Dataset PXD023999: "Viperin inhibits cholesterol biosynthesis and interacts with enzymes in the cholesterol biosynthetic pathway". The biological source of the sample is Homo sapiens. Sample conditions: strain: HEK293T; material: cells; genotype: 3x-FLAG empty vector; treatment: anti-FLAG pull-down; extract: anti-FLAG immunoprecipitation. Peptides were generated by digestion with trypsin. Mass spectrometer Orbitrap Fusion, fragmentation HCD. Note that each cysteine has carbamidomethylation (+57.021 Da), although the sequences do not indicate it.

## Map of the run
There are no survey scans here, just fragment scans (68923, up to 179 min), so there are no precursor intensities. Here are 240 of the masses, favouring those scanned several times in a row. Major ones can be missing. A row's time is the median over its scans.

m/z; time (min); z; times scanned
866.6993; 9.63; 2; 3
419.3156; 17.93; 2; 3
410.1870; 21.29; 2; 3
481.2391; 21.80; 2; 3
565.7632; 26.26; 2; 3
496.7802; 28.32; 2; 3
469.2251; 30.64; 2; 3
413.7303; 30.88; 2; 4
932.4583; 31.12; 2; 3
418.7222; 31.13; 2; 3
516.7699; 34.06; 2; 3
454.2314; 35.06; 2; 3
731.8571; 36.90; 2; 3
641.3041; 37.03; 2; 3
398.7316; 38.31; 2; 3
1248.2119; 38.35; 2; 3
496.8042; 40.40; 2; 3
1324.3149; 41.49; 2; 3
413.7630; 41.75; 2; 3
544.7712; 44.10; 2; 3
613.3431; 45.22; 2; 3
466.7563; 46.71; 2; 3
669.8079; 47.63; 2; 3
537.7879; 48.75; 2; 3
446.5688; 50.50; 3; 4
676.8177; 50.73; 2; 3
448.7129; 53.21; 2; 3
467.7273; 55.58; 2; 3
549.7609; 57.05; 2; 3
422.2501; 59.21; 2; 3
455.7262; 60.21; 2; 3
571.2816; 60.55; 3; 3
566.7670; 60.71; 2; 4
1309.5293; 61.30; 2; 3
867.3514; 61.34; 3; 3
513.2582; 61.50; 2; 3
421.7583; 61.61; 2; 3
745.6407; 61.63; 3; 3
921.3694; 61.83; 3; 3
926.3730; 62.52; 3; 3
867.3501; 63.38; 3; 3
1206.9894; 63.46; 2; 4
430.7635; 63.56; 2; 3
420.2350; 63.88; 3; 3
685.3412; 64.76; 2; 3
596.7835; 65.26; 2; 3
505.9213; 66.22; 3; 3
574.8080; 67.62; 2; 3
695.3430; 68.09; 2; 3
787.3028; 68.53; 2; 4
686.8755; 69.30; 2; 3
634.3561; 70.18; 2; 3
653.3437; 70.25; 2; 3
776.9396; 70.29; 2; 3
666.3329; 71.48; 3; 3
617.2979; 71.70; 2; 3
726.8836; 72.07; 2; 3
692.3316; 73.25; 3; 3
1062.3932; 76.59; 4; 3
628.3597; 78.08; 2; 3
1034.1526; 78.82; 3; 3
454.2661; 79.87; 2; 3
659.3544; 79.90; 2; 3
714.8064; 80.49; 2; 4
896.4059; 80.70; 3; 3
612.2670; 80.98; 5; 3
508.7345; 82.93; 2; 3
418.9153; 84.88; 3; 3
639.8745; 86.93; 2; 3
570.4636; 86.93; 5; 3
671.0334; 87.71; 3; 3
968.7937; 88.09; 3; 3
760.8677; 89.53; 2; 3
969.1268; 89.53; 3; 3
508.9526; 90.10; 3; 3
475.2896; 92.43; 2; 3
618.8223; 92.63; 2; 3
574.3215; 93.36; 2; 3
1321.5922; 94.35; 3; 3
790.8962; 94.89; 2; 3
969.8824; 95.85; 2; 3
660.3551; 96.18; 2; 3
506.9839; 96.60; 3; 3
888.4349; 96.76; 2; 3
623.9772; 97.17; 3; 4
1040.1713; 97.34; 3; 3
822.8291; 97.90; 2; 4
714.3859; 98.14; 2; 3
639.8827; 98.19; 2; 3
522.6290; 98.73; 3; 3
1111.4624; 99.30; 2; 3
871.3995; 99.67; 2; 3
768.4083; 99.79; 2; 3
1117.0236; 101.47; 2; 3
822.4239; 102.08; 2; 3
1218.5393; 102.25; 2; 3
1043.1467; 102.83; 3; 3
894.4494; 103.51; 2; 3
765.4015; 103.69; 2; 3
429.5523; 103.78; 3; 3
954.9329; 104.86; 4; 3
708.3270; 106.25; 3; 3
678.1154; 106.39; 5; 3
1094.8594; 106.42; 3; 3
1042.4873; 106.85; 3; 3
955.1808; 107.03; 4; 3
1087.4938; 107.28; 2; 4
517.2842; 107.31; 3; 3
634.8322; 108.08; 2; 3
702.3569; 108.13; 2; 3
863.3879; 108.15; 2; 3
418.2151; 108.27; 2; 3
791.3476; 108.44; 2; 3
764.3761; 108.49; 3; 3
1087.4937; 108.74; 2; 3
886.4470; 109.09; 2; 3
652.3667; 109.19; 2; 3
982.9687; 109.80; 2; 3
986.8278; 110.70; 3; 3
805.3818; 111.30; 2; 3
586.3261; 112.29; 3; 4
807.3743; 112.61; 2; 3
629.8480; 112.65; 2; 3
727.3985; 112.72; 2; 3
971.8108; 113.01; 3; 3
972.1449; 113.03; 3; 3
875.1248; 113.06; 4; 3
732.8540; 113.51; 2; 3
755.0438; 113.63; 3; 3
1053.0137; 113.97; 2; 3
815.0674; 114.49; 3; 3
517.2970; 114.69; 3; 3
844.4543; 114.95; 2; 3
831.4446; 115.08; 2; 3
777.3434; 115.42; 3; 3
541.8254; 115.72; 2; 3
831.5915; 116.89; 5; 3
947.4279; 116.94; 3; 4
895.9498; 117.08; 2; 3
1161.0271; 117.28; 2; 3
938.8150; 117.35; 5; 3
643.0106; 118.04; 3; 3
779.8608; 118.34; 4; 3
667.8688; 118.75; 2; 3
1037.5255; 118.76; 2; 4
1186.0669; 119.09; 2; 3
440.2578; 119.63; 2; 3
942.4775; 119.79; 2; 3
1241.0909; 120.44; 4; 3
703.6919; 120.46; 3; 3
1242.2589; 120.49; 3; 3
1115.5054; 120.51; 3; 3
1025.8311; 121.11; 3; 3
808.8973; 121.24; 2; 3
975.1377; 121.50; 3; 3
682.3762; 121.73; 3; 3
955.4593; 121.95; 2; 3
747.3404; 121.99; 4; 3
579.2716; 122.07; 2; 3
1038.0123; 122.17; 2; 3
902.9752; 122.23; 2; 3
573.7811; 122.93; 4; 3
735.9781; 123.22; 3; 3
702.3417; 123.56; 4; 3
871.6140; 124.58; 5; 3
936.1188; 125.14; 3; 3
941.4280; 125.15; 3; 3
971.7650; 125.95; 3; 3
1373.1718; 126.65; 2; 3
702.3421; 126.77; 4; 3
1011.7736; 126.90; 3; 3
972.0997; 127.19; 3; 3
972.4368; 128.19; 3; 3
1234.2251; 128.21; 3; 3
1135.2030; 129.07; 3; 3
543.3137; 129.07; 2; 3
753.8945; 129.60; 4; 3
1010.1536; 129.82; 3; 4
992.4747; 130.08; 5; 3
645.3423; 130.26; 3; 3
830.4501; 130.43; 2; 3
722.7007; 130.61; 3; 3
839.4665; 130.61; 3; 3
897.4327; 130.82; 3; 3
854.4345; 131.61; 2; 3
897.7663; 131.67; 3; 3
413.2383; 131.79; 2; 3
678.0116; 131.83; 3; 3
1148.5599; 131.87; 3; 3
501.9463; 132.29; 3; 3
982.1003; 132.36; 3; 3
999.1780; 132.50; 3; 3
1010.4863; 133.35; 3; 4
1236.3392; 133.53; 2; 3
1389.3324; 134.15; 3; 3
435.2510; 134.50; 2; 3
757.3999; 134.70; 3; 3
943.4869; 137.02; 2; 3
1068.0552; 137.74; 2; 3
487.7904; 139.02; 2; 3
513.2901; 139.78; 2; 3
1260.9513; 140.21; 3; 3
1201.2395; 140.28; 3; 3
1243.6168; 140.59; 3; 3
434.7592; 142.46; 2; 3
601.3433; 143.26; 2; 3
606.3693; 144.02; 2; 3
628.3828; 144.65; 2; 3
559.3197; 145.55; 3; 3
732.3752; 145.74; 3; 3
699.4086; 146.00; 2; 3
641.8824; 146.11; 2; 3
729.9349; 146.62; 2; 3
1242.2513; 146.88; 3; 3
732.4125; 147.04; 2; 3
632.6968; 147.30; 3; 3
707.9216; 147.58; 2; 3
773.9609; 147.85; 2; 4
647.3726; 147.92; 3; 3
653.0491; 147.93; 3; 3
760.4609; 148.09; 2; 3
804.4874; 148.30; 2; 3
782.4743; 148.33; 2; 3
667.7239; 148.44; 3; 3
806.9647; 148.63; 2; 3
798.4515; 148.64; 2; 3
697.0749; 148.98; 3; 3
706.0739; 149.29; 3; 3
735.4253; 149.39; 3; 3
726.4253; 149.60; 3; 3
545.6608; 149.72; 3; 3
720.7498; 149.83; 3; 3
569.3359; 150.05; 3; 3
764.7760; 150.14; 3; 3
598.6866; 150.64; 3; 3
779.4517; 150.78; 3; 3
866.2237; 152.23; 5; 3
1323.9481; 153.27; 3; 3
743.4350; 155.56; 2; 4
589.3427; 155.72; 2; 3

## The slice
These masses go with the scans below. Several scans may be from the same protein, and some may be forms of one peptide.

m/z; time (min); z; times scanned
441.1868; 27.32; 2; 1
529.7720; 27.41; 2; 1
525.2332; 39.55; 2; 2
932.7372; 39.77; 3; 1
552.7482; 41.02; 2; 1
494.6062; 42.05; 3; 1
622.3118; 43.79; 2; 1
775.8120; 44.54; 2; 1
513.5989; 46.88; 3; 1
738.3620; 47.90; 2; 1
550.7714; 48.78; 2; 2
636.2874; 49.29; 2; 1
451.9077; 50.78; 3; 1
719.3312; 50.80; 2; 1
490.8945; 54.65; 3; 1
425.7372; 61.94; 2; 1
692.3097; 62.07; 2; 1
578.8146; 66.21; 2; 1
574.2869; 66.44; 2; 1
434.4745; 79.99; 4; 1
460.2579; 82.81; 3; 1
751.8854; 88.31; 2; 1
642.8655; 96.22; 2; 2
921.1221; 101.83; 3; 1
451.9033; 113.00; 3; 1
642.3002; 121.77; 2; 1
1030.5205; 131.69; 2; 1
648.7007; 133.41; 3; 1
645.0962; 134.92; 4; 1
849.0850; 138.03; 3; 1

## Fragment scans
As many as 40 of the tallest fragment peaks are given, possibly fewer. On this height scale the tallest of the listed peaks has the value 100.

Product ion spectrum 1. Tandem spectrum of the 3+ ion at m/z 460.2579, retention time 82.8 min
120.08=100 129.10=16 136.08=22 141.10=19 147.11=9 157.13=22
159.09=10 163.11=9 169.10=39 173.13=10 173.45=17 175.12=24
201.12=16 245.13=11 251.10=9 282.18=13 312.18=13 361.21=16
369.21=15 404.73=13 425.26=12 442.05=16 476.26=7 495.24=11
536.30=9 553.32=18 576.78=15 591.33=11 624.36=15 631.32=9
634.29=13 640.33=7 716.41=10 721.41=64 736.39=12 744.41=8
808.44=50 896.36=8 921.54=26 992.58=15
Peak identities: y1 +R 175.12 | y2 +H 312.18 | y3 +L 425.26 | y4 +Q 553.32 | y5 +A 624.36 | y6 +P 721.41 | y6++ 361.21 | y7 +S 808.44 | y7++ 404.73 | y8 +L 921.54 | y9 +A 992.58 | y10-H2O++ 536.30 | int PA-CO 141.10 | int PA 169.10 | int LS-CO 173.13 | int LS 201.12 | int FP 245.13 | int PAL 282.18 | int PALS 369.21 | immonium F 120.08
Best hit: AAFPALSPAQLHR - firm
Protein: Ras-associating and dilute domain-containing protein (RADIL, Q96JH8)

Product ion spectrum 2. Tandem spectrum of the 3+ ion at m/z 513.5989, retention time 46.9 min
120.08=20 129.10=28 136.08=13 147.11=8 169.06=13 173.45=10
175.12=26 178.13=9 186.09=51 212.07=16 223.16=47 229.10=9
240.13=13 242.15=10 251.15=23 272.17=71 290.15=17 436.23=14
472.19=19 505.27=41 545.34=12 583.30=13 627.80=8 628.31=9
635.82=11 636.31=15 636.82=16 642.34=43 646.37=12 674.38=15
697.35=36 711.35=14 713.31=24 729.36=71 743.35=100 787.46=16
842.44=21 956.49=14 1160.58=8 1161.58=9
Peak identities: y1 +R 175.12 | y4 +TQT 505.27 | y5 +H 642.34 | y6 +S 729.36 | y7 +I 842.44 | y8 +N 956.49 | y10 +GF 1160.58 | b2 +HI 251.15 | b4 +QG 436.23 | b5 +F 583.30 | b6 +N 697.35 | y6-H2O 711.35 | y11-H2O++ 635.82 | y11-NH3++ 636.31 | a2 223.16 | int QG 186.09 | int IQ 242.15 | immonium F 120.08 | y11-NH3++ isotope 636.82 | y10 isotope 1161.58
Best hit: HIQGFNISHTQTR - firm
Protein: U5 small nuclear ribonucleoprotein 200 kDa helicase (SNRNP200, O75643)

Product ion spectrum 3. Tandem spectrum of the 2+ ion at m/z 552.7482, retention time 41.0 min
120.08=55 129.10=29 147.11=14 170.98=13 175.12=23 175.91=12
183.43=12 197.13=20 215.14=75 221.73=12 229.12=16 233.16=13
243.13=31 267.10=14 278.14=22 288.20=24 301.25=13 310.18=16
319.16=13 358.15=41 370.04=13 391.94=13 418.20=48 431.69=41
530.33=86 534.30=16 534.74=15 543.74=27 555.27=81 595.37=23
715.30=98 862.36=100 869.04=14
Peak identities: y1 +R 175.12 | y3 +NE 418.20 | y4 +H 555.27 | y4++ 278.14 | y5 +C 715.30 | y5++ 358.15 | y6 +F 862.36 | y6++ 431.69 | b2 +EL 243.13 | a2 215.14 | precursor-H2O++ 543.74 | immonium F 120.08
Best hit: ELFCHNER - firm
Protein: Phosphatidylserine decarboxylase proenzyme, mitochondrial (PISD, Q9UG56)

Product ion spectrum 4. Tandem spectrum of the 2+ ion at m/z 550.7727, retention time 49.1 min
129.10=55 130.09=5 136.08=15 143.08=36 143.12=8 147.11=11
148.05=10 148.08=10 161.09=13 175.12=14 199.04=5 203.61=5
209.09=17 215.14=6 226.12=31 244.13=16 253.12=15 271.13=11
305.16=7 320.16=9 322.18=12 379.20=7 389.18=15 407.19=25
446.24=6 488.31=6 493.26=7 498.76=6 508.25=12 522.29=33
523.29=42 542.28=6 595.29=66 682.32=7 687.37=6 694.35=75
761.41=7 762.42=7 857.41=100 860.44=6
Peak identities: y1 +R 175.12 | y2 +F 322.18 | y4 +GE 508.25 | y5 +S 595.29 | y6 +V 694.35 | y7 +Y 857.41 | y8++ +K 493.26 | b2 +DK 244.13 | b3 +Y 407.19 | y2-NH3 305.16 | b2-H2O 226.12 | b3-H2O 389.18 | a3 379.20 | immonium Y 136.08
Best hit: DKYVSGEFR - firm
Protein: Serine/threonine-protein kinase RIO1 (RIOK1, Q9BRS2)

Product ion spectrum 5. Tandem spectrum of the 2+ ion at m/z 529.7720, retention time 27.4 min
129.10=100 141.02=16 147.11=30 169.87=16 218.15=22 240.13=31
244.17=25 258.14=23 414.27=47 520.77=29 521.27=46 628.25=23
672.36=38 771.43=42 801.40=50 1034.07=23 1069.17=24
Peak identities: y1 +K 147.11 | y2 +A 218.15 | y4 +PV 414.27 | y6 +EE 672.36 | y7 +E 801.40 | b2 +EK 258.14 | y1-H2O 129.10 | b2-H2O 240.13 | b5-NH3 628.25 | precursor-H2O++ 520.77 | precursor-NH3++ 521.27
Best hit: EKEEEPVAK - firm
Protein: Abasic site processing protein HMCES (HMCES, Q96FZ2)

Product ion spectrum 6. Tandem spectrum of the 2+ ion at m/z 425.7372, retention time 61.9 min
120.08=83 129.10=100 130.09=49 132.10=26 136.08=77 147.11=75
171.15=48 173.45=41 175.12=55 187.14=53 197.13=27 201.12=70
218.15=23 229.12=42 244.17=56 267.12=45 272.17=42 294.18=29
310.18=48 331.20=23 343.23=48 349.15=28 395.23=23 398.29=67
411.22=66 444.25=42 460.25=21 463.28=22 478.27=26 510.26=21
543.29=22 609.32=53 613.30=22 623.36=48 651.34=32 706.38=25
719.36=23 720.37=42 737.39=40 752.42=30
Peak identities: y1 +K 147.11 | y2 +F 294.18 | y3 +T 395.23 | y4 +D 510.26 | y5 +V 609.32 | y6 +Q 737.39 | y1-H2O 129.10 | y1-NH3 130.09 | y6-NH3 720.37 | immonium F 120.08
Best hit: IQVDTFK - firm
Protein: Upstream-binding protein 1 (UBP1, Q9NZI7)

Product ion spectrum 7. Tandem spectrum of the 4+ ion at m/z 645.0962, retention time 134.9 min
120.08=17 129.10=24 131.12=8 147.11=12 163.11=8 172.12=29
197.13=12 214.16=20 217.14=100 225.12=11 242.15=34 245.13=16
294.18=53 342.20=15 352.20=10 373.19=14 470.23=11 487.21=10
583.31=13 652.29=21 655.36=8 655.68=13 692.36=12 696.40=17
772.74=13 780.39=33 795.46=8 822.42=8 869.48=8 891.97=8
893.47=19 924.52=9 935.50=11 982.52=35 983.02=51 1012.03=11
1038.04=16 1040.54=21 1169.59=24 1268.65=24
Peak identities: y1 +K 147.11 | y2 +F 294.18 | y5 +NED 652.29 | y6 +K 780.39 | y7 +I 893.47 | y8 +F 1040.54 | y9 +E 1169.59 | y10 +V 1268.65 | y14++ 869.48 | y16++ +PE 982.52 | b2 +ML 245.13 | b3 +Q 373.19 | b11++ 655.36 | y1-H2O 129.10 | y17-NH3++ 1038.04 | b7-H2O 822.42 | a2 217.14 | int LQ-CO 214.16 | int LQ 242.15 | int DII 342.20 | int PEKD 470.23 | int KNED 487.21 | int PEKDI 583.31 | int PEKDII 696.40 | immonium F 120.08 | y16++ isotope 983.02
Best hit: MLQIQPEKDIIVEFIKNEDFK - firm
Protein: Pre-mRNA-splicing factor 38A (PRPF38A, Q8NAV1)

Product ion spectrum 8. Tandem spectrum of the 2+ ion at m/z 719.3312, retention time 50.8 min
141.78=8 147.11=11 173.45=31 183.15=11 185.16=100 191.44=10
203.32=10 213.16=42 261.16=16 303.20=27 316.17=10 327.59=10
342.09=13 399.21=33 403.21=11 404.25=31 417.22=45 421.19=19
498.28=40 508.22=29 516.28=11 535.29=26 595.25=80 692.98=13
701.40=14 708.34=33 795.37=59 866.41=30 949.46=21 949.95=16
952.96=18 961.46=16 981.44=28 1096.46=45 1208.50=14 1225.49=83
Peak identities: y1 +K 147.11 | y2 +N 261.16 | y3 +C 421.19 | y4 +S 508.22 | y5 +S 595.25 | y6 +I 708.34 | y7 +S 795.37 | y8 +A 866.41 | y9 +D 981.44 | y10 +D 1096.46 | y11 +E 1225.49 | b2 +IV 213.16 | y11-NH3 1208.50 | a2 185.16
Best hit: IVEDDASISSCNK - firm
Protein: Wings apart-like protein homolog (WAPL, Q7Z5K2)

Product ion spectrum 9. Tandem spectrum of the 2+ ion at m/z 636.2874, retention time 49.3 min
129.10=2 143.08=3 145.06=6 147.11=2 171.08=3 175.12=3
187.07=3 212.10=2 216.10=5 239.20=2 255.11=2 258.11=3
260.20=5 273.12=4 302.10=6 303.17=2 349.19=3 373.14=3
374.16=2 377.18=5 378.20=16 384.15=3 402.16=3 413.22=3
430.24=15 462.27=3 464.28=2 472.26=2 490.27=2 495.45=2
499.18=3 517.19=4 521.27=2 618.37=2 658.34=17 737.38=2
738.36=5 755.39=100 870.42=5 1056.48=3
Peak identities: y1 +R 175.12 | y4 +PAS 430.24 | y6 +PM 658.34 | y7 +P 755.39 | y7++ 378.20 | y8 +D 870.42 | y10 +GE 1056.48 | b2 +SG 145.06 | b3 +A 216.10 | b4 +G 273.12 | b5 +E 402.16 | b6 +D 517.19 | y4-NH3 413.22 | y7-H2O 737.38 | y7-NH3 738.36 | b4-H2O 255.11 | b5-H2O 384.15 | b6-H2O 499.18 | int GE 187.07 | int AGE 258.11 | int GED 302.10 | int AGED 373.14
Best hit: SGAGEDPPMPASR - firm
Protein: Transforming acidic coiled-coil-containing protein 3 (TACC3, Q9Y6A5)

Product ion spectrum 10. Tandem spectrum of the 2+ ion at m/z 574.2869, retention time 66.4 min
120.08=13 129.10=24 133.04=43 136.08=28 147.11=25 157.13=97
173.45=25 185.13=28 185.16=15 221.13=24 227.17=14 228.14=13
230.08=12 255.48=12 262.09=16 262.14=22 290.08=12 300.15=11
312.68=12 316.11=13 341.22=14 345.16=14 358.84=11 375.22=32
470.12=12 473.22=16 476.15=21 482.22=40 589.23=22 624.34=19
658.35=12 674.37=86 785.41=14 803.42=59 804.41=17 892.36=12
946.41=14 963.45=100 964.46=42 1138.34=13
Peak identities: y1 +K 147.11 | y2 +D 262.14 | y3 +I 375.22 | y6 +GEI 674.37 | y7 +E 803.42 | y8 +C 963.45 | y8++ 482.22 | b2 +AL 185.13 | b3 +C 345.16 | y1-H2O 129.10 | y7-H2O 785.41 | y8-NH3 946.41 | y8-H2O++ 473.22 | a2 157.13 | int II 227.17 | int CE-CO 262.09 | int CE 290.08 | int GEI 300.15 | int EGE 316.11 | int CEGE 476.15 | immonium C(cam) 133.04
Best hit: ALCEGEIIDK - firm
Protein: Structural maintenance of chromosomes protein 5 (SMC5, Q8IY18)

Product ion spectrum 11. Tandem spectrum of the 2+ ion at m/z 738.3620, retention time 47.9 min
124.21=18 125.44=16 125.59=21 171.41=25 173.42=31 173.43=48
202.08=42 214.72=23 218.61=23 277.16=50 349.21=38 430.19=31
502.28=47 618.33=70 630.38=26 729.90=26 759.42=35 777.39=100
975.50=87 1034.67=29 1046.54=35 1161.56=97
Peak identities: y4 502.28 | y5 +K 630.38 | y6 +E 759.42 | y8 +SE 975.50 | y9 +A 1046.54 | y10 +D 1161.56 | b2 +NS 202.08 | b4 +ID 430.19
Best hit: NSIDASEEKPVMR - firm
Protein: Lymphoid-specific helicase (HELLS, Q9NRZ9)

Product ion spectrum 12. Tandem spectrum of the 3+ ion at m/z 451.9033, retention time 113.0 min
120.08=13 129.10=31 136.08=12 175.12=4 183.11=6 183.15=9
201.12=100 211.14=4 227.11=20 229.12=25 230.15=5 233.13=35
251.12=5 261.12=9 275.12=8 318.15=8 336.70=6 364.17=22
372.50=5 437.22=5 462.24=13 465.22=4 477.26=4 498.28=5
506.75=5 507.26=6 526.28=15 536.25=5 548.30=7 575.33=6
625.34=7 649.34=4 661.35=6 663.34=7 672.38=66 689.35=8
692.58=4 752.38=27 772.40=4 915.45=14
Peak identities: y2 +HA 227.11 | y3 +H 364.17 | y4 +I 477.26 | y5 +A 548.30 | y7 +GF 752.38 | y8 +Y 915.45 | y9++ +P 506.75 | b2 +DL 229.12 | a2 201.12 | int LP-CO 183.15 | int LP 211.14 | int PY-CO 233.13 | int PY 261.12 | int HH 275.12 | int PYG 318.15 | int PYGFA 536.25 | immonium F 120.08 | immonium Y 136.08 | y9++ isotope 507.26
Best hit: DLLPYGFAIHHA - firm
Protein: U5 small nuclear ribonucleoprotein 200 kDa helicase (SNRNP200, O75643)

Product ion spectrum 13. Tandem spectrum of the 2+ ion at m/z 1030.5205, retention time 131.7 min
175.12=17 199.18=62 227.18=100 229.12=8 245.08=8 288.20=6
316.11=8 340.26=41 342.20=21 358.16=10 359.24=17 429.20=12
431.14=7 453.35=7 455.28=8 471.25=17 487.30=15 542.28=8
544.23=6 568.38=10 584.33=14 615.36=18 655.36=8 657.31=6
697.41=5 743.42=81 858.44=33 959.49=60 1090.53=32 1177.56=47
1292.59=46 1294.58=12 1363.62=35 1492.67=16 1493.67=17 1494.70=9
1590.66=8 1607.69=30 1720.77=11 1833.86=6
Peak identities: y1 +R 175.12 | y2 +L 288.20 | y3 +A 359.24 | y4 +Q 487.30 | y5 +Q 615.36 | y7 +GA 743.42 | y8 +D 858.44 | y9 +T 959.49 | y10 +M 1090.53 | y11 +S 1177.56 | y12 +D 1292.59 | y13 +A 1363.62 | y14 +E 1492.67 | y15 +D 1607.69 | y16 +L 1720.77 | y17 +I 1833.86 | b2 +II 227.18 | b3 +I 340.26 | b4 +L 453.35 | b5 +D 568.38 | b6 +E 697.41 | y9-H2O++ 471.25 | y15-NH3 1590.66 | a2 199.18 | int LD 229.12 | int DE 245.08 | int DEA 316.11 | int ILD 342.20 | int LDE 358.16 | int LDEA 429.20 | int DEAD 431.14 | int IILD 455.28 | y14 isotope 1493.67
Best hit: IIILDEADSMTDGAQQALR - firm
Protein: Replication factor C subunit 2 (RFC2, P35250)

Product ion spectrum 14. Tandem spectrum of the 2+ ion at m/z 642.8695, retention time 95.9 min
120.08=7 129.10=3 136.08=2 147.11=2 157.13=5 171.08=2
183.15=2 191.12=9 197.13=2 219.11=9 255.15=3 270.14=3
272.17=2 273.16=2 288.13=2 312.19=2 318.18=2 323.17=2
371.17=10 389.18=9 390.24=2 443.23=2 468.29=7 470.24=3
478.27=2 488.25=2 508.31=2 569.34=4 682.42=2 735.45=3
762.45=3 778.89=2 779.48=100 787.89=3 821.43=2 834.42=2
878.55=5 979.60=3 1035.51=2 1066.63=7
Peak identities: y2 +PR 272.17 | y4 +PV 468.29 | y5 +T 569.34 | y6 +L 682.42 | y7 +P 779.48 | y7++ 390.24 | y8 +V 878.55 | y9 +T 979.60 | y10 +S 1066.63 | b2 +AF 219.11 | y2-NH3 255.15 | y7-NH3 762.45 | b3-H2O 288.13 | b4-H2O 389.18 | b5-H2O 488.25 | a2 191.12 | int VP 197.13 | int PLT 312.19 | int PLTPV 508.31 | immonium F 120.08
Best hit: AFSTVPLTPVPR - firm
Protein: Cip1-interacting zinc finger protein (CIZ1, Q9ULV3)

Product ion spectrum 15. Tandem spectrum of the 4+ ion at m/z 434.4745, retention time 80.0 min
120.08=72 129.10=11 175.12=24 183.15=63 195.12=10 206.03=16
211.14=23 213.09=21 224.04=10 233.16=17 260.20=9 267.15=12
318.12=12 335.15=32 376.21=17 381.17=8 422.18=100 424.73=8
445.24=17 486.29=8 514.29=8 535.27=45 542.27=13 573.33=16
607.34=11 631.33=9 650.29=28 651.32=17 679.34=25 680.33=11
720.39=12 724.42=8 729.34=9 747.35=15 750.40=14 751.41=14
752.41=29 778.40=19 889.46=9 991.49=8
Peak identities: y1 +R 175.12 | y2 +C 335.15 | y3 +S 422.18 | y4 +L 535.27 | y5 +D 650.29 | y6 +P 747.35 | b2 +PI 211.14 | b7 752.41 | b8 +H 889.46 | b8++ 445.24 | y2-NH3 318.12 | y6-H2O 729.34 | y12-H2O++ 680.33 | a2 183.15 | a7 724.42 | int PD 213.09 | immonium F 120.08
Best hit: PIFGSLHHVPDLSCR - firm
Protein: Serine/threonine-protein kinase Nek9 (NEK9, Q8TD19)

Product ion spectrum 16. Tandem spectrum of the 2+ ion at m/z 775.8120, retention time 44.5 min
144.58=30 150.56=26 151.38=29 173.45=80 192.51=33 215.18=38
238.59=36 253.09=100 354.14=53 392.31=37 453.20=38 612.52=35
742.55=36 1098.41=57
Peak identities: y9 1098.41 | b2 +DH 253.09 | b3 +T 354.14 | b4 +V 453.20
Best hit: DHTVSGDEDYCPR - good
Protein: Tyrosine-protein kinase BAZ1B (BAZ1B, Q9UIG0)

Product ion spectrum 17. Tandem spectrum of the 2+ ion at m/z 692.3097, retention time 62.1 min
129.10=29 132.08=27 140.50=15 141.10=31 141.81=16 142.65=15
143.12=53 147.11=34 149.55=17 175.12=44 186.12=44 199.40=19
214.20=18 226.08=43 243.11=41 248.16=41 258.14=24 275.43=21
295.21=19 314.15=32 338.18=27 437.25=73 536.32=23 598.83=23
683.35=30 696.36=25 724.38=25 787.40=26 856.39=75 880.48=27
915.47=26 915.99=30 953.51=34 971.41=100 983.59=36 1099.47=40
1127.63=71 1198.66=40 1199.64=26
Peak identities: y1 +R 175.12 | y2 +Y 338.18 | y3 +V 437.25 | y4 +V 536.32 | y5 +C 696.36 | y6 +C 856.39 | y7 +D 971.41 | y8 +Q 1099.47 | a2 143.12
Best hit: GLNQDCCVVYR - firm
Protein: Serine/threonine-protein kinase A-Raf (ARAF, P10398)

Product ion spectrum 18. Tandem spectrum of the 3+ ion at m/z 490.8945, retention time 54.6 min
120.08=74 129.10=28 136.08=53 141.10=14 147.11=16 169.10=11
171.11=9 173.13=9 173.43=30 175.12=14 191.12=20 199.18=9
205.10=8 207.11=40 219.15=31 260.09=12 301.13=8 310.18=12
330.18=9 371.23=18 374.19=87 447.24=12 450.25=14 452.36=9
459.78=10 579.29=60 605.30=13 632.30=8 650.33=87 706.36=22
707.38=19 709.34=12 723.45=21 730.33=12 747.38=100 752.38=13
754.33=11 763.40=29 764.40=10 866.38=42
Peak identities: y1 +K 147.11 | y2 +Y 310.18 | y3 +H 447.24 | y6 +TGT 706.36 | b6 605.30 | b8 +CT 866.38 | y1-H2O 129.10 | a2 219.15 | immonium F 120.08 | immonium Y 136.08
Best hit: VFGDSVCTGTHYK - firm
Protein: Ras-associating and dilute domain-containing protein (RADIL, Q96JH8)

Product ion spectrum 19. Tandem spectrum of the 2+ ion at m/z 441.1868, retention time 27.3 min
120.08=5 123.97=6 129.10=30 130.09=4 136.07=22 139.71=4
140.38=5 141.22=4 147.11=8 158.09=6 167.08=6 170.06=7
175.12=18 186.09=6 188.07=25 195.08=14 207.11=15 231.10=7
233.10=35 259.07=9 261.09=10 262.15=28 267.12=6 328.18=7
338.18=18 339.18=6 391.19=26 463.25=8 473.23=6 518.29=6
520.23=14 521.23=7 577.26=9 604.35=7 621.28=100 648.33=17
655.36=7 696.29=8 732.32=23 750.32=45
Peak identities: y1 +R 175.12 | y2 +S 262.15 | y3 +E 391.19 | y4 +E 520.23 | y5 +T 621.28 | y6 +E 750.32 | b2 +ME 261.09 | y1-NH3 158.09 | y6-H2O 732.32 | a2 233.10 | int ET 231.10
Best hit: METEESR - firm
Protein: GTP-binding protein 4 (GTPBP4, Q9BZE4)

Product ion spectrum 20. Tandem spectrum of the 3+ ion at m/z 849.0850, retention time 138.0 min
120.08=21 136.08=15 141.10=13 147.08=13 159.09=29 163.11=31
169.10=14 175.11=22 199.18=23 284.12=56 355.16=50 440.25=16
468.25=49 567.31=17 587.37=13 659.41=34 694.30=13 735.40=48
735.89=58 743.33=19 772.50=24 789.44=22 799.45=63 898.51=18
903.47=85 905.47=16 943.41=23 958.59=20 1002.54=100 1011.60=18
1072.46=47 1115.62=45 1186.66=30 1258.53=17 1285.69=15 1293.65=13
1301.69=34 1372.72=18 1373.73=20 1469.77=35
Peak identities: y6 659.41 | y7 +L 772.50 | y9 +SV 958.59 | b7 743.33 | b9 +AE 943.41 | b10 +E 1072.46 | b11 +W 1258.53 | b12++ +E 694.30 | immonium W 159.09
Best hit: RGEAEAEAEEWEAESVLGTLLQK - good
Protein: Dual specificity protein phosphatase 9 (DUSP9, Q99956)
Further peaks fit a co-eluting peptide: LLPADALVNCDLLLR/2 at m/z 848.48, with y7 903.47 | y8 1002.54 | y9 1115.62 | y10 1186.66 | y11 1301.69 | y12 1372.72

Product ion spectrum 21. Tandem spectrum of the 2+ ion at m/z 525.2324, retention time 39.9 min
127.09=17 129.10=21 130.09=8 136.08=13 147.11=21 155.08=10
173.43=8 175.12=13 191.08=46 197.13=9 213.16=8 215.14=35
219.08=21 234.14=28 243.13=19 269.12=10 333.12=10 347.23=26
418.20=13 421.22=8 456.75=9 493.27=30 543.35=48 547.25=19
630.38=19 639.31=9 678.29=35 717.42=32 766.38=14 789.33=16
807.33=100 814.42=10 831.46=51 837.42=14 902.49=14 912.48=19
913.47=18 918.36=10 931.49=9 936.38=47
Peak identities: y1 +R 175.12 | y3 +NE 418.20 | y4 +E 547.25 | y5 +M 678.29 | y6 +E 807.33 | y7 +E 936.38 | b2 +IE 243.13 | y6-H2O 789.33 | y7-H2O 918.36 | a2 215.14
Best hit: IEEMENER - firm
Protein: Structural maintenance of chromosomes protein 5 (SMC5, Q8IY18)
Further peaks fit a co-eluting peptide: M[Oxidation]ANSSPVLSK/2 at m/z 525.27, with y1 147.11 | b2 219.08 | y2 234.14 | b3 333.12 | y3 347.23 | y5 543.35 | y6 630.38 | y7 717.42 | y8 831.46 | y9 902.49

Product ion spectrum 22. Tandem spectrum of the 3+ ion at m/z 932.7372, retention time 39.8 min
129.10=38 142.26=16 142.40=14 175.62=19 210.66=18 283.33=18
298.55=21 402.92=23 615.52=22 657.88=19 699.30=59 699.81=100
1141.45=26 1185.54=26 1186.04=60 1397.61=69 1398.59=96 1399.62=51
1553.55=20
Peak identities: none
Best hit: unassigned

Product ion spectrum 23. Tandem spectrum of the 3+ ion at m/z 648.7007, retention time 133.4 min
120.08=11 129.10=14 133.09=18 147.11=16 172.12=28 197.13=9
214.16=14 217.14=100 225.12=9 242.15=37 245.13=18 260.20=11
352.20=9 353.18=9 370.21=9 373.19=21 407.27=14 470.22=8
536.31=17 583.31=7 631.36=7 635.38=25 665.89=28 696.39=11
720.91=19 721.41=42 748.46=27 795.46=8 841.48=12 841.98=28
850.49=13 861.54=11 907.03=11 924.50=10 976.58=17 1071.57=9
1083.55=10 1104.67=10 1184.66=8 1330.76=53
Relative to scan 7, the neutral mass is about 633.28 Da lighter. The peaks in common include scan 7's b2, b3 and y1. Moved by the same mass, divided by the ion's charge: scan 7's y7 to 260.20 (y2 here), y8 to 407.27 (y3 here), y9 to 536.31 (y4 here), y10 to 635.38 (y5 here), y16++ to 665.89 (y11++ here).
Peak identities: y1 +K 147.11 | y2 +I 260.20 | y3 +F 407.27 | y4 +E 536.31 | y5 +V 635.38 | y6 +I 748.46 | y7 +I 861.54 | y8 +D 976.58 | y9 +K 1104.67 | y11 +PE 1330.76 | y11++ 665.89 | y14++ +QIQ 850.49 | y15++ +L 907.03 | b2 +ML 245.13 | b3 +Q 373.19 | b9 1083.55 | y1-H2O 129.10 | y12-H2O++ 720.91 | y12-NH3++ 721.41 | y14-H2O++ 841.48 | y14-NH3++ 841.98 | a2 217.14 | int LQ-CO 214.16 | int LQ 242.15 | int QIQ 370.21 | int PEKD 470.22 | int PEKDI 583.31 | int PEKDII 696.39 | immonium F 120.08
Best hit: MLQIQPEKDIIVEFIK - firm
Protein: Pre-mRNA-splicing factor 38A (PRPF38A, Q8NAV1)

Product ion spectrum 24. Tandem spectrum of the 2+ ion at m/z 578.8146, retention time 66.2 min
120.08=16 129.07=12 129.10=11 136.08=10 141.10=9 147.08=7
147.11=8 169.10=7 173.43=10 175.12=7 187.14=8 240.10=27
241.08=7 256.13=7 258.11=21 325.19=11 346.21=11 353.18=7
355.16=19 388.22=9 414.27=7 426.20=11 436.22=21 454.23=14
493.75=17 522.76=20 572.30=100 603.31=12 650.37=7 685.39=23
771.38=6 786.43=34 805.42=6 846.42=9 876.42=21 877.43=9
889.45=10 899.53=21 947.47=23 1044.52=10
Peak identities: y1 +K 147.11 | y3 +QA 346.21 | y5 +PE 572.30 | y6 +L 685.39 | y7 +T 786.43 | y8 +I 899.53 | b2 +EQ 258.11 | y1-H2O 129.10 | b2-H2O 240.10 | b2-NH3 241.08 | b3-H2O 353.18 | b4-H2O 454.23 | int PEQ 355.16 | int PEQA 426.20
Best hit: EQITLPEQAK - firm
Protein: UBX domain-containing protein 7 (UBXN7, O94888)

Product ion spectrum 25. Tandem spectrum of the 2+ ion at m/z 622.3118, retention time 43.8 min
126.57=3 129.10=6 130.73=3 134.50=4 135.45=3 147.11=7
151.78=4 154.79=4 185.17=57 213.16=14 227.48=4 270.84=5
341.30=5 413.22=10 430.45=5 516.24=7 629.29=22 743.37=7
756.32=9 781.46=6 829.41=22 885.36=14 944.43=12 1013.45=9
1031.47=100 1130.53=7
Peak identities: y1 +K 147.11 | y3 +HE 413.22 | y5 +SE 629.29 | y7 +SL 829.41 | y8 +D 944.43 | y9 +S 1031.47 | y9++ 516.24 | y10 +V 1130.53 | b2 +LV 213.16 | y1-H2O 129.10 | y9-H2O 1013.45 | a2 185.17
Best hit: LVSDSLSEHEK - firm
Protein: Zinc finger RNA-binding protein (ZFR, Q96KR1)

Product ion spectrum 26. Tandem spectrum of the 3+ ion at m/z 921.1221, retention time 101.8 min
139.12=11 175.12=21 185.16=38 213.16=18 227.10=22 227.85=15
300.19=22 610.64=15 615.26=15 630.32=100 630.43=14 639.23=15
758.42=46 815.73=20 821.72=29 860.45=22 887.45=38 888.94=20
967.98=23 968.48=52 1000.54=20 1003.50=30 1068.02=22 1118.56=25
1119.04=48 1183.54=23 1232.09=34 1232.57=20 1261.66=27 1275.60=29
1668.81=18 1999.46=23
Peak identities: y1 +R 175.12 | y6 630.32 | y7 +K 758.42 | y8 +E 887.45 | y9 +L 1000.54 | y11 +FN 1261.66 | y17++ 967.98 | y18++ +A 1003.50 | y19++ +E 1068.02 | b2 +LV 213.16 | b3 +S 300.19 | a2 185.16 | int PE 227.10 | int PETEAS 615.26 | y17++ isotope 968.48
Best hit: LVSPETEASEESLQFNLEKPATGER - firm
Protein: TP53-binding protein 1 (TP53BP1, Q12888)

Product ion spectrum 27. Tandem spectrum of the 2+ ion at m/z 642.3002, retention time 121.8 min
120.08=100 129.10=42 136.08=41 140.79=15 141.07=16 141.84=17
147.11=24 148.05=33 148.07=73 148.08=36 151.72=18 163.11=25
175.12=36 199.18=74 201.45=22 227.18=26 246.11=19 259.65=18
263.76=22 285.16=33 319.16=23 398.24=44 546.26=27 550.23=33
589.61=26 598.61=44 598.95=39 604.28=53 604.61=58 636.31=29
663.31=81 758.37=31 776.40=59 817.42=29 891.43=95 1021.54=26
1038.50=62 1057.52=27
Peak identities: y1 +R 175.12 | y4 +EMD 550.23 | y5 +L 663.31 | y6 +L 776.40 | y7 +D 891.43 | y8 +F 1038.50 | b3 +SGT 246.11 | immonium F 120.08
Best hit: SGTFDLLEMDR - firm
Protein: 4'-phosphopantetheine phosphatase (PANK4, Q9NVE7)

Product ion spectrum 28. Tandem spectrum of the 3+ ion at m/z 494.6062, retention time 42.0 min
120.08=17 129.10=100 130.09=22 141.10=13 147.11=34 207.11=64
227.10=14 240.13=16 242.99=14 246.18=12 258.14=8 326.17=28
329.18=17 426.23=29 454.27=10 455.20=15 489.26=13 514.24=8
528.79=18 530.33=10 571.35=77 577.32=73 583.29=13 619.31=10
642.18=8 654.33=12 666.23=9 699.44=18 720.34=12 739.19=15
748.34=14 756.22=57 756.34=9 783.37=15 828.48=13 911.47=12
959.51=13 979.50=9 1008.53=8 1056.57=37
Peak identities: y1 +K 147.11 | y2 +V 246.18 | y5 +PEV 571.35 | y6 +K 699.44 | y7 +E 828.48 | y8 +M 959.51 | y9 +P 1056.57 | y9++ 528.79 | y10++ +P 577.32 | b2 +KE 258.14 | b3 +A 329.18 | b4 +P 426.23 | b6 +PM 654.33 | b7 +E 783.37 | b8 +K 911.47 | b9 +P 1008.53 | y1-H2O 129.10 | y1-NH3 130.09 | b2-H2O 240.13 | int PE 227.10 | int PEV 326.17 | int KPEV 454.27 | int PPME 455.20 | int PPMEK 583.29
Best hit: KEAPPMEKPEVVK - firm
Protein: Small ribosomal subunit protein uS19 (RPS15, P62841)

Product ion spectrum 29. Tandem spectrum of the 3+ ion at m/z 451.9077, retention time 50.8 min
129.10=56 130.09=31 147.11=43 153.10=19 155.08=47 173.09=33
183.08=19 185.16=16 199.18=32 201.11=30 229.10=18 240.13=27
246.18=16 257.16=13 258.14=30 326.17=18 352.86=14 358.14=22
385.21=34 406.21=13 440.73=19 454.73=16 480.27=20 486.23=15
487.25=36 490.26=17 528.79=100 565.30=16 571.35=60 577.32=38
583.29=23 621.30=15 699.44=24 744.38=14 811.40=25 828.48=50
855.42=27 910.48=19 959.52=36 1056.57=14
Compared with scan 28, this peptide measures about 128.10 Da lighter. Shared peaks include that scan's y2, y5, y6, y7, y8, y9, y9++ and y10++.
Peak identities: y1 +K 147.11 | y2 +V 246.18 | y5 +PEV 571.35 | y6 +K 699.44 | y7 +E 828.48 | y8 +M 959.52 | y8++ 480.27 | y9 +P 1056.57 | y9++ 528.79 | y9+++ 352.86 | y10++ +P 577.32 | y10+++ 385.21 | y1-H2O 129.10 | y1-NH3 130.09 | b2-H2O 183.08 | a2 173.09 | int PM-CO 201.11 | int PM 229.10 | int EK-H2O 240.13 | int EK 258.14 | int PEV 326.17 | int PME 358.14 | int PPMEK 583.29
Best hit: EAPPMEKPEVVK - firm
Protein: Small ribosomal subunit protein uS19 (RPS15, P62841)

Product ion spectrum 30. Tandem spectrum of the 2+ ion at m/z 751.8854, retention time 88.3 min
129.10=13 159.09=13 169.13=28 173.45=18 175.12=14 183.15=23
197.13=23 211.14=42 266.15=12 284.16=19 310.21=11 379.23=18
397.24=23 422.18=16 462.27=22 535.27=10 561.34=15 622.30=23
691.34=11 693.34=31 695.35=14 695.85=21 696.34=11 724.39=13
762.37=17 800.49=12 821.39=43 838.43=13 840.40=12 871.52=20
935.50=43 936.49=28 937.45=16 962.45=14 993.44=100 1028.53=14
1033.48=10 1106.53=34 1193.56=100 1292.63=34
Peak identities: y1 +R 175.12 | y3 +SC 422.18 | y4 +I 535.27 | y5 +S 622.30 | y6 +A 693.34 | y7 +Q 821.39 | y9 +GD 993.44 | y10 +L 1106.53 | y11 +S 1193.56 | y12 +V 1292.63 | y13++ +P 695.35 | b2 +LP 211.14 | b3 +V 310.21 | b4 +S 397.24 | b4-H2O 379.23 | a2 183.15 | int PV-CO 169.13 | int PV 197.13 | int PVS-H2O 266.15 | int PVS 284.16 | y13++ isotope 695.85
Best hit: LPVSLGDQASISCR - firm

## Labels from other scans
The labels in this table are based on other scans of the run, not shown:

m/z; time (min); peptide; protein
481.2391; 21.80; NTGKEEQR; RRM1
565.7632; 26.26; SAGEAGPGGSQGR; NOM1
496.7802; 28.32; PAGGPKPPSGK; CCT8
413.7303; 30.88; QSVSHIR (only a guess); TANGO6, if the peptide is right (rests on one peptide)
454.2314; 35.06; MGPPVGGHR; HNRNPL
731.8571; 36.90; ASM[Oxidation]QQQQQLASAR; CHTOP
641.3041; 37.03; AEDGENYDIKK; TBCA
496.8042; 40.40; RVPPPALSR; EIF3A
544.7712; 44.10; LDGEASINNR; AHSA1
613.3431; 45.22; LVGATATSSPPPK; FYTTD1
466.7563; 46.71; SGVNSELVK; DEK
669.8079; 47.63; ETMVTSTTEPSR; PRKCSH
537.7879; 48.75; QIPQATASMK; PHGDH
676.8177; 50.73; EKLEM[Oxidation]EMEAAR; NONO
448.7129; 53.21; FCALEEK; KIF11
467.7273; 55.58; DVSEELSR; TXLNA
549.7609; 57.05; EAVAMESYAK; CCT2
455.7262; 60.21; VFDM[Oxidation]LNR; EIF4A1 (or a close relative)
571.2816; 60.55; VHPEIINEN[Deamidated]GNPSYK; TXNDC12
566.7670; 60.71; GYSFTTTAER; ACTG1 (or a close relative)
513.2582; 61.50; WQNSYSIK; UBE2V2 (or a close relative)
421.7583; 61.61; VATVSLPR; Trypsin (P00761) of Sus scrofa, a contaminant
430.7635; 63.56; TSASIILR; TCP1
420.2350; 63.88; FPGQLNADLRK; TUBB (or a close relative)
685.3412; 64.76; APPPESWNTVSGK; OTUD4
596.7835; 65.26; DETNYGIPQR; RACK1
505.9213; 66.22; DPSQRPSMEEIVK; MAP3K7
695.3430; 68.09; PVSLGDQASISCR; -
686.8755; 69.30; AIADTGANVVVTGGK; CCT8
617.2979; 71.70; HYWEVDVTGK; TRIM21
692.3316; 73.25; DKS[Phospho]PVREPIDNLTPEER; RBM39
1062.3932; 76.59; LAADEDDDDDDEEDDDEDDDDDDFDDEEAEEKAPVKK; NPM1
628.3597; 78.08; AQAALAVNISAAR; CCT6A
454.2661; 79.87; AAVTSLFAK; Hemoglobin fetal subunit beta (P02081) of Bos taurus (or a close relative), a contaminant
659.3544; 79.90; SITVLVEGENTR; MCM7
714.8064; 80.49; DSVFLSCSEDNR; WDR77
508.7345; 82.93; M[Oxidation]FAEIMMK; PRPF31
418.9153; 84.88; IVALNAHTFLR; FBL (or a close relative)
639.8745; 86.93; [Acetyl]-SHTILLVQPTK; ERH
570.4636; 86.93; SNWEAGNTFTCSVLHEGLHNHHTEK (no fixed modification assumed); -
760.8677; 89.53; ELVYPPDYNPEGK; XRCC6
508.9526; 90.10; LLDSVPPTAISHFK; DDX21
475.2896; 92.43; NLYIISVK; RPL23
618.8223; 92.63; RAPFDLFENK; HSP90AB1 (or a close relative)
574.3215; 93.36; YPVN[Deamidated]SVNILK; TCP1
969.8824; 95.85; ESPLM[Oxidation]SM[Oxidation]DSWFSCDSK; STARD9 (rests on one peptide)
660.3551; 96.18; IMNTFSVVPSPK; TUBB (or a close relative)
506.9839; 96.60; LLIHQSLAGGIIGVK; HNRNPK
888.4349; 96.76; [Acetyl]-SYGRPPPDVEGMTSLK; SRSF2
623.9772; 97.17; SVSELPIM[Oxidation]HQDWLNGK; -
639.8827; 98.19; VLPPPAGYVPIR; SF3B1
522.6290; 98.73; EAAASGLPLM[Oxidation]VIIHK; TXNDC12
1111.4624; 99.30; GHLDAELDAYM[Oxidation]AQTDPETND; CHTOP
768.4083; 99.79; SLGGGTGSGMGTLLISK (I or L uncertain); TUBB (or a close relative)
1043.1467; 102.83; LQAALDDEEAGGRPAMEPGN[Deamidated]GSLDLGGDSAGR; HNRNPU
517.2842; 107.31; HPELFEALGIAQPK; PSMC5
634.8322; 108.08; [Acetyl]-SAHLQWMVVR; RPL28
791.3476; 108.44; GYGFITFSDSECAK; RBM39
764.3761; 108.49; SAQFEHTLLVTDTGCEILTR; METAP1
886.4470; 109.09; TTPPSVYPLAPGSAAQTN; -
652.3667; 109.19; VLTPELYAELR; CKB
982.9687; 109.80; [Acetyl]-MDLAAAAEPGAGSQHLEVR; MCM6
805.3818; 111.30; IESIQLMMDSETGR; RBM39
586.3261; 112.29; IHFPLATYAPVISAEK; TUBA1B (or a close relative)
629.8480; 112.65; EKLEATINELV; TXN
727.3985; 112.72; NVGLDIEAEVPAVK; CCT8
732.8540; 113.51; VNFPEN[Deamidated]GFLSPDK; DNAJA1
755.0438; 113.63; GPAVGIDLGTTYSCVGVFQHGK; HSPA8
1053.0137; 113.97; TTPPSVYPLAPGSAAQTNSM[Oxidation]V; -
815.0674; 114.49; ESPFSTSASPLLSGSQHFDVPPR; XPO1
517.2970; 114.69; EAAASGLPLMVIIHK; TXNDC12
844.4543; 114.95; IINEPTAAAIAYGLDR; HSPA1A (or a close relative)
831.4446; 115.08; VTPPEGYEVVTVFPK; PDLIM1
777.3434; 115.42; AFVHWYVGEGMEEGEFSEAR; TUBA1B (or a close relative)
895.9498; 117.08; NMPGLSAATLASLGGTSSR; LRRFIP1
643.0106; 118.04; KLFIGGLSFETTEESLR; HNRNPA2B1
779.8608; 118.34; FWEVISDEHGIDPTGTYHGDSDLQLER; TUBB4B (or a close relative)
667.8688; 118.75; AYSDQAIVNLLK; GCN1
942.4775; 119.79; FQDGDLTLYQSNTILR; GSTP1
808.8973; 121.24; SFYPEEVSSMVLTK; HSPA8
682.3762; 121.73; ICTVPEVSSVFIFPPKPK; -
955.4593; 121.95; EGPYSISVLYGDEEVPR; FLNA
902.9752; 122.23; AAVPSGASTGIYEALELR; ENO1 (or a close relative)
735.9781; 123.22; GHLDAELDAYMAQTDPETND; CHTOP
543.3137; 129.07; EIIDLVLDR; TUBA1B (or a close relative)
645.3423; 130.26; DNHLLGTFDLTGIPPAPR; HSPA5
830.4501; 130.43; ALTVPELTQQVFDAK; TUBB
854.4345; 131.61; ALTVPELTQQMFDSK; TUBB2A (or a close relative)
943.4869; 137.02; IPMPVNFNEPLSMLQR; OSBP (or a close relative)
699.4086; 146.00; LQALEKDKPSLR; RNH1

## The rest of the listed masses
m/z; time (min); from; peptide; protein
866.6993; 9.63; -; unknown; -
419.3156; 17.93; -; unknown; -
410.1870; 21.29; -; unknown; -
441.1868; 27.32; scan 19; METEESR; GTPBP4
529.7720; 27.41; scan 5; EKEEEPVAK; HMCES
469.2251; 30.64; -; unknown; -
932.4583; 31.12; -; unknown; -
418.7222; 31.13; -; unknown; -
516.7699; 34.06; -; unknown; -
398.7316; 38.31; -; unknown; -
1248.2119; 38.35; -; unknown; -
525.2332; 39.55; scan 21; IEEMENER; SMC5
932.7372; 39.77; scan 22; unknown; -
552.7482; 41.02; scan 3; ELFCHNER; PISD
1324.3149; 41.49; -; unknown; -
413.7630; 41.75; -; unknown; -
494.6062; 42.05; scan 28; KEAPPMEKPEVVK; RPS15
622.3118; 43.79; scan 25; LVSDSLSEHEK; ZFR
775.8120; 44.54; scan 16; DHTVSGDEDYCPR; BAZ1B
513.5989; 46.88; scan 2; HIQGFNISHTQTR; SNRNP200
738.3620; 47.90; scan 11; NSIDASEEKPVMR; HELLS
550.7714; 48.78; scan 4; DKYVSGEFR; RIOK1
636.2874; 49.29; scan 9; SGAGEDPPMPASR; TACC3
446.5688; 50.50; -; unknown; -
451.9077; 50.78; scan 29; EAPPMEKPEVVK; RPS15
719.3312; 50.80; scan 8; IVEDDASISSCNK; WAPL
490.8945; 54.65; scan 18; VFGDSVCTGTHYK; RADIL
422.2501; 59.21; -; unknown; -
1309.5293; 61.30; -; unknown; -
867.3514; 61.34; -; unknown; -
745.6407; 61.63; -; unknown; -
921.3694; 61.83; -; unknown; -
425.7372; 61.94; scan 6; IQVDTFK; UBP1
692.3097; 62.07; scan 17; GLNQDCCVVYR; ARAF
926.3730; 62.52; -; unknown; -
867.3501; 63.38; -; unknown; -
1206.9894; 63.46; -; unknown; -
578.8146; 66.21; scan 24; EQITLPEQAK; UBXN7
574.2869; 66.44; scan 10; ALCEGEIIDK; SMC5
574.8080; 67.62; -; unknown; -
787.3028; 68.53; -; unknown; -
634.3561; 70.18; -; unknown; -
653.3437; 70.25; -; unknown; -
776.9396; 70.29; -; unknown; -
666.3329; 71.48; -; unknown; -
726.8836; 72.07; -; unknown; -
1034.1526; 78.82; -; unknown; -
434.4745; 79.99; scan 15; PIFGSLHHVPDLSCR; NEK9
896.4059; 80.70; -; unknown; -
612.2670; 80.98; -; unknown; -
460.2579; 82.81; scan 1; AAFPALSPAQLHR; RADIL
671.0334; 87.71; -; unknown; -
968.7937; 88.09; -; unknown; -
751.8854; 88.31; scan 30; LPVSLGDQASISCR; -
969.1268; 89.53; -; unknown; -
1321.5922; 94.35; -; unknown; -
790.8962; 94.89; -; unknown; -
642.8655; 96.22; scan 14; AFSTVPLTPVPR; CIZ1
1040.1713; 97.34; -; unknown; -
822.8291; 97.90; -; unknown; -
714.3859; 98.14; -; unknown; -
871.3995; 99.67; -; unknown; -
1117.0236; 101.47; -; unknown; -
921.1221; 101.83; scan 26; LVSPETEASEESLQFNLEKPATGER; TP53BP1
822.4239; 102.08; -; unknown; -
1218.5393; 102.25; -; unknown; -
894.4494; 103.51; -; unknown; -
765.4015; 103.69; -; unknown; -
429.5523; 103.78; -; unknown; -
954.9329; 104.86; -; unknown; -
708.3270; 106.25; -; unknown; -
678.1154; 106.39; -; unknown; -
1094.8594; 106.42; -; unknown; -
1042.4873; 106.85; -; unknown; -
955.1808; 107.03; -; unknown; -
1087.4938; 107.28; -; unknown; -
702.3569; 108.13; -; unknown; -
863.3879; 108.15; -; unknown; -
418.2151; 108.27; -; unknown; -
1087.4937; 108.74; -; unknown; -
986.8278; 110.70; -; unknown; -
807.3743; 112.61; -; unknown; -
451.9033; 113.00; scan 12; DLLPYGFAIHHA; SNRNP200
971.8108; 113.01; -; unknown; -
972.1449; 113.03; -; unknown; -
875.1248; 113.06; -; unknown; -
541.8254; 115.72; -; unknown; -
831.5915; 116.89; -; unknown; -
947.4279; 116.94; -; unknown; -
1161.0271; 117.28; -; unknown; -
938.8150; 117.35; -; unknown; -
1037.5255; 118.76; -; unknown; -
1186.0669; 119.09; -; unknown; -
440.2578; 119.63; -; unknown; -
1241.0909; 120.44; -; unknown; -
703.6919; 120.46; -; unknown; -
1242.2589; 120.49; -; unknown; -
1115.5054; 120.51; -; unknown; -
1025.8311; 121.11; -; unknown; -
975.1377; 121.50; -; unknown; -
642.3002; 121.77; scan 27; SGTFDLLEMDR; PANK4
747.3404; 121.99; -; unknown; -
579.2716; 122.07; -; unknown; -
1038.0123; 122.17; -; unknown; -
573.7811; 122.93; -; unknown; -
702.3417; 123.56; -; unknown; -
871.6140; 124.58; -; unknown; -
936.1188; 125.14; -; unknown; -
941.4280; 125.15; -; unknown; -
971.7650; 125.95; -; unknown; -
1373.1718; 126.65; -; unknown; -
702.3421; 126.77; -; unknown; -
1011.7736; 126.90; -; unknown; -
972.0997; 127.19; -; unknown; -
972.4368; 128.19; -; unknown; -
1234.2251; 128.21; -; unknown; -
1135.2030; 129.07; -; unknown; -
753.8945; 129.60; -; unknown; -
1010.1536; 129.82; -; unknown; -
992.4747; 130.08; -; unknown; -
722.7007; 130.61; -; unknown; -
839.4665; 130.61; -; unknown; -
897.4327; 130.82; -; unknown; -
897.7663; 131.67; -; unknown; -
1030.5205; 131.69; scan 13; IIILDEADSMTDGAQQALR; RFC2
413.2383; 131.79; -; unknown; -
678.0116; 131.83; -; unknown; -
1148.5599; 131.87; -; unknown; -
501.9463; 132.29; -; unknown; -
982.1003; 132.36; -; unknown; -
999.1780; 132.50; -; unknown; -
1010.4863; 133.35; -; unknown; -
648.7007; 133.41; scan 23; MLQIQPEKDIIVEFIK; PRPF38A
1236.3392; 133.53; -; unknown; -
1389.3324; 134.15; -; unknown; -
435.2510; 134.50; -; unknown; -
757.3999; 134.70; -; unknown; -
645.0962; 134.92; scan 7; MLQIQPEKDIIVEFIKNEDFK; PRPF38A
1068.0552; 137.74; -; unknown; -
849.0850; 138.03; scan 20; RGEAEAEAEEWEAESVLGTLLQK; DUSP9
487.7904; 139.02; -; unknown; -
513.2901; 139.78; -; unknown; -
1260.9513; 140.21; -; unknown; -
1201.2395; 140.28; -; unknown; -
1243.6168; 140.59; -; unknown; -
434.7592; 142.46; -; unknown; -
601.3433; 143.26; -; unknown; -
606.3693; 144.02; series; probably an ethoxylated polymer, one of a series 44.026 Da apart in neutral mass; -
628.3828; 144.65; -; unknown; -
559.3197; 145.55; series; probably an ethoxylated polymer, one of a series 44.026 Da apart in neutral mass; -
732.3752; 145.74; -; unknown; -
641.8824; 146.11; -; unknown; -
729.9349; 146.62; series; probably an ethoxylated polymer, one of a series 44.026 Da apart in neutral mass; -
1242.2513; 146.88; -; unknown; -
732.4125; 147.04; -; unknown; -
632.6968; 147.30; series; probably an ethoxylated polymer, one of a series 44.026 Da apart in neutral mass; -
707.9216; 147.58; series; probably an ethoxylated polymer, one of a series 44.026 Da apart in neutral mass; -
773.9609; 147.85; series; probably an ethoxylated polymer, one of a series 44.026 Da apart in neutral mass; -
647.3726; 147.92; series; probably an ethoxylated polymer, one of a series 44.026 Da apart in neutral mass; -
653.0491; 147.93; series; probably an ethoxylated polymer, one of a series 44.026 Da apart in neutral mass; -
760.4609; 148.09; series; probably an ethoxylated polymer, one of a series 44.026 Da apart in neutral mass; -
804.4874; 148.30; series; probably an ethoxylated polymer, one of a series 44.026 Da apart in neutral mass; -
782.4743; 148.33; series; probably an ethoxylated polymer, one of a series 44.026 Da apart in neutral mass; -
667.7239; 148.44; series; probably an ethoxylated polymer, one of a series 44.026 Da apart in neutral mass; -
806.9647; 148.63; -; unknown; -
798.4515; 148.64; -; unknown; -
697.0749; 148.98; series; probably an ethoxylated polymer, one of a series 44.026 Da apart in neutral mass; -
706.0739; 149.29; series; probably an ethoxylated polymer, one of a series 44.026 Da apart in neutral mass; -
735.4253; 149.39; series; probably an ethoxylated polymer, one of a series 44.026 Da apart in neutral mass; -
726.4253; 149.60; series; probably an ethoxylated polymer, one of a series 44.026 Da apart in neutral mass; -
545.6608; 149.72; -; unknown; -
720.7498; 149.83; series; probably an ethoxylated polymer, one of a series 44.026 Da apart in neutral mass; -
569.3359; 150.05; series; probably an ethoxylated polymer, one of a series 44.026 Da apart in neutral mass; -
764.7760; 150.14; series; probably an ethoxylated polymer, one of a series 44.026 Da apart in neutral mass; -
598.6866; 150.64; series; probably an ethoxylated polymer, one of a series 44.026 Da apart in neutral mass; -
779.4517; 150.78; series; probably an ethoxylated polymer, one of a series 44.026 Da apart in neutral mass; -
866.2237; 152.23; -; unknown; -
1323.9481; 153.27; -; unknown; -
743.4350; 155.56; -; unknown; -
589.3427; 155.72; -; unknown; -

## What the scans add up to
- Scans 1 and 18: 2 peptides of Ras-associating and dilute domain-containing protein (RADIL, Q96JH8). These scans cover residues 67-79 and 721-733 of its 1075 residues.
- Scans 2 and 12: 2 peptides of U5 small nuclear ribonucleoprotein 200 kDa helicase (SNRNP200, O75643). These scans cover residues 776-787 and 1526-1538 of its 2136 residues.
- Scans 7 and 23: 2 peptides of Pre-mRNA-splicing factor 38A (PRPF38A, Q8NAV1). These scans cover residues 77-97 of its 312 residues.
- Scans 10 and 21: 2 peptides of Structural maintenance of chromosomes protein 5 (SMC5, Q8IY18). These scans cover residues 310-317 and 415-424 of its 1101 residues.
- Scans 28 and 29: 2 peptides of Small ribosomal subunit protein uS19 (RPS15, P62841). These scans cover residues 65-77 of its 145 residues.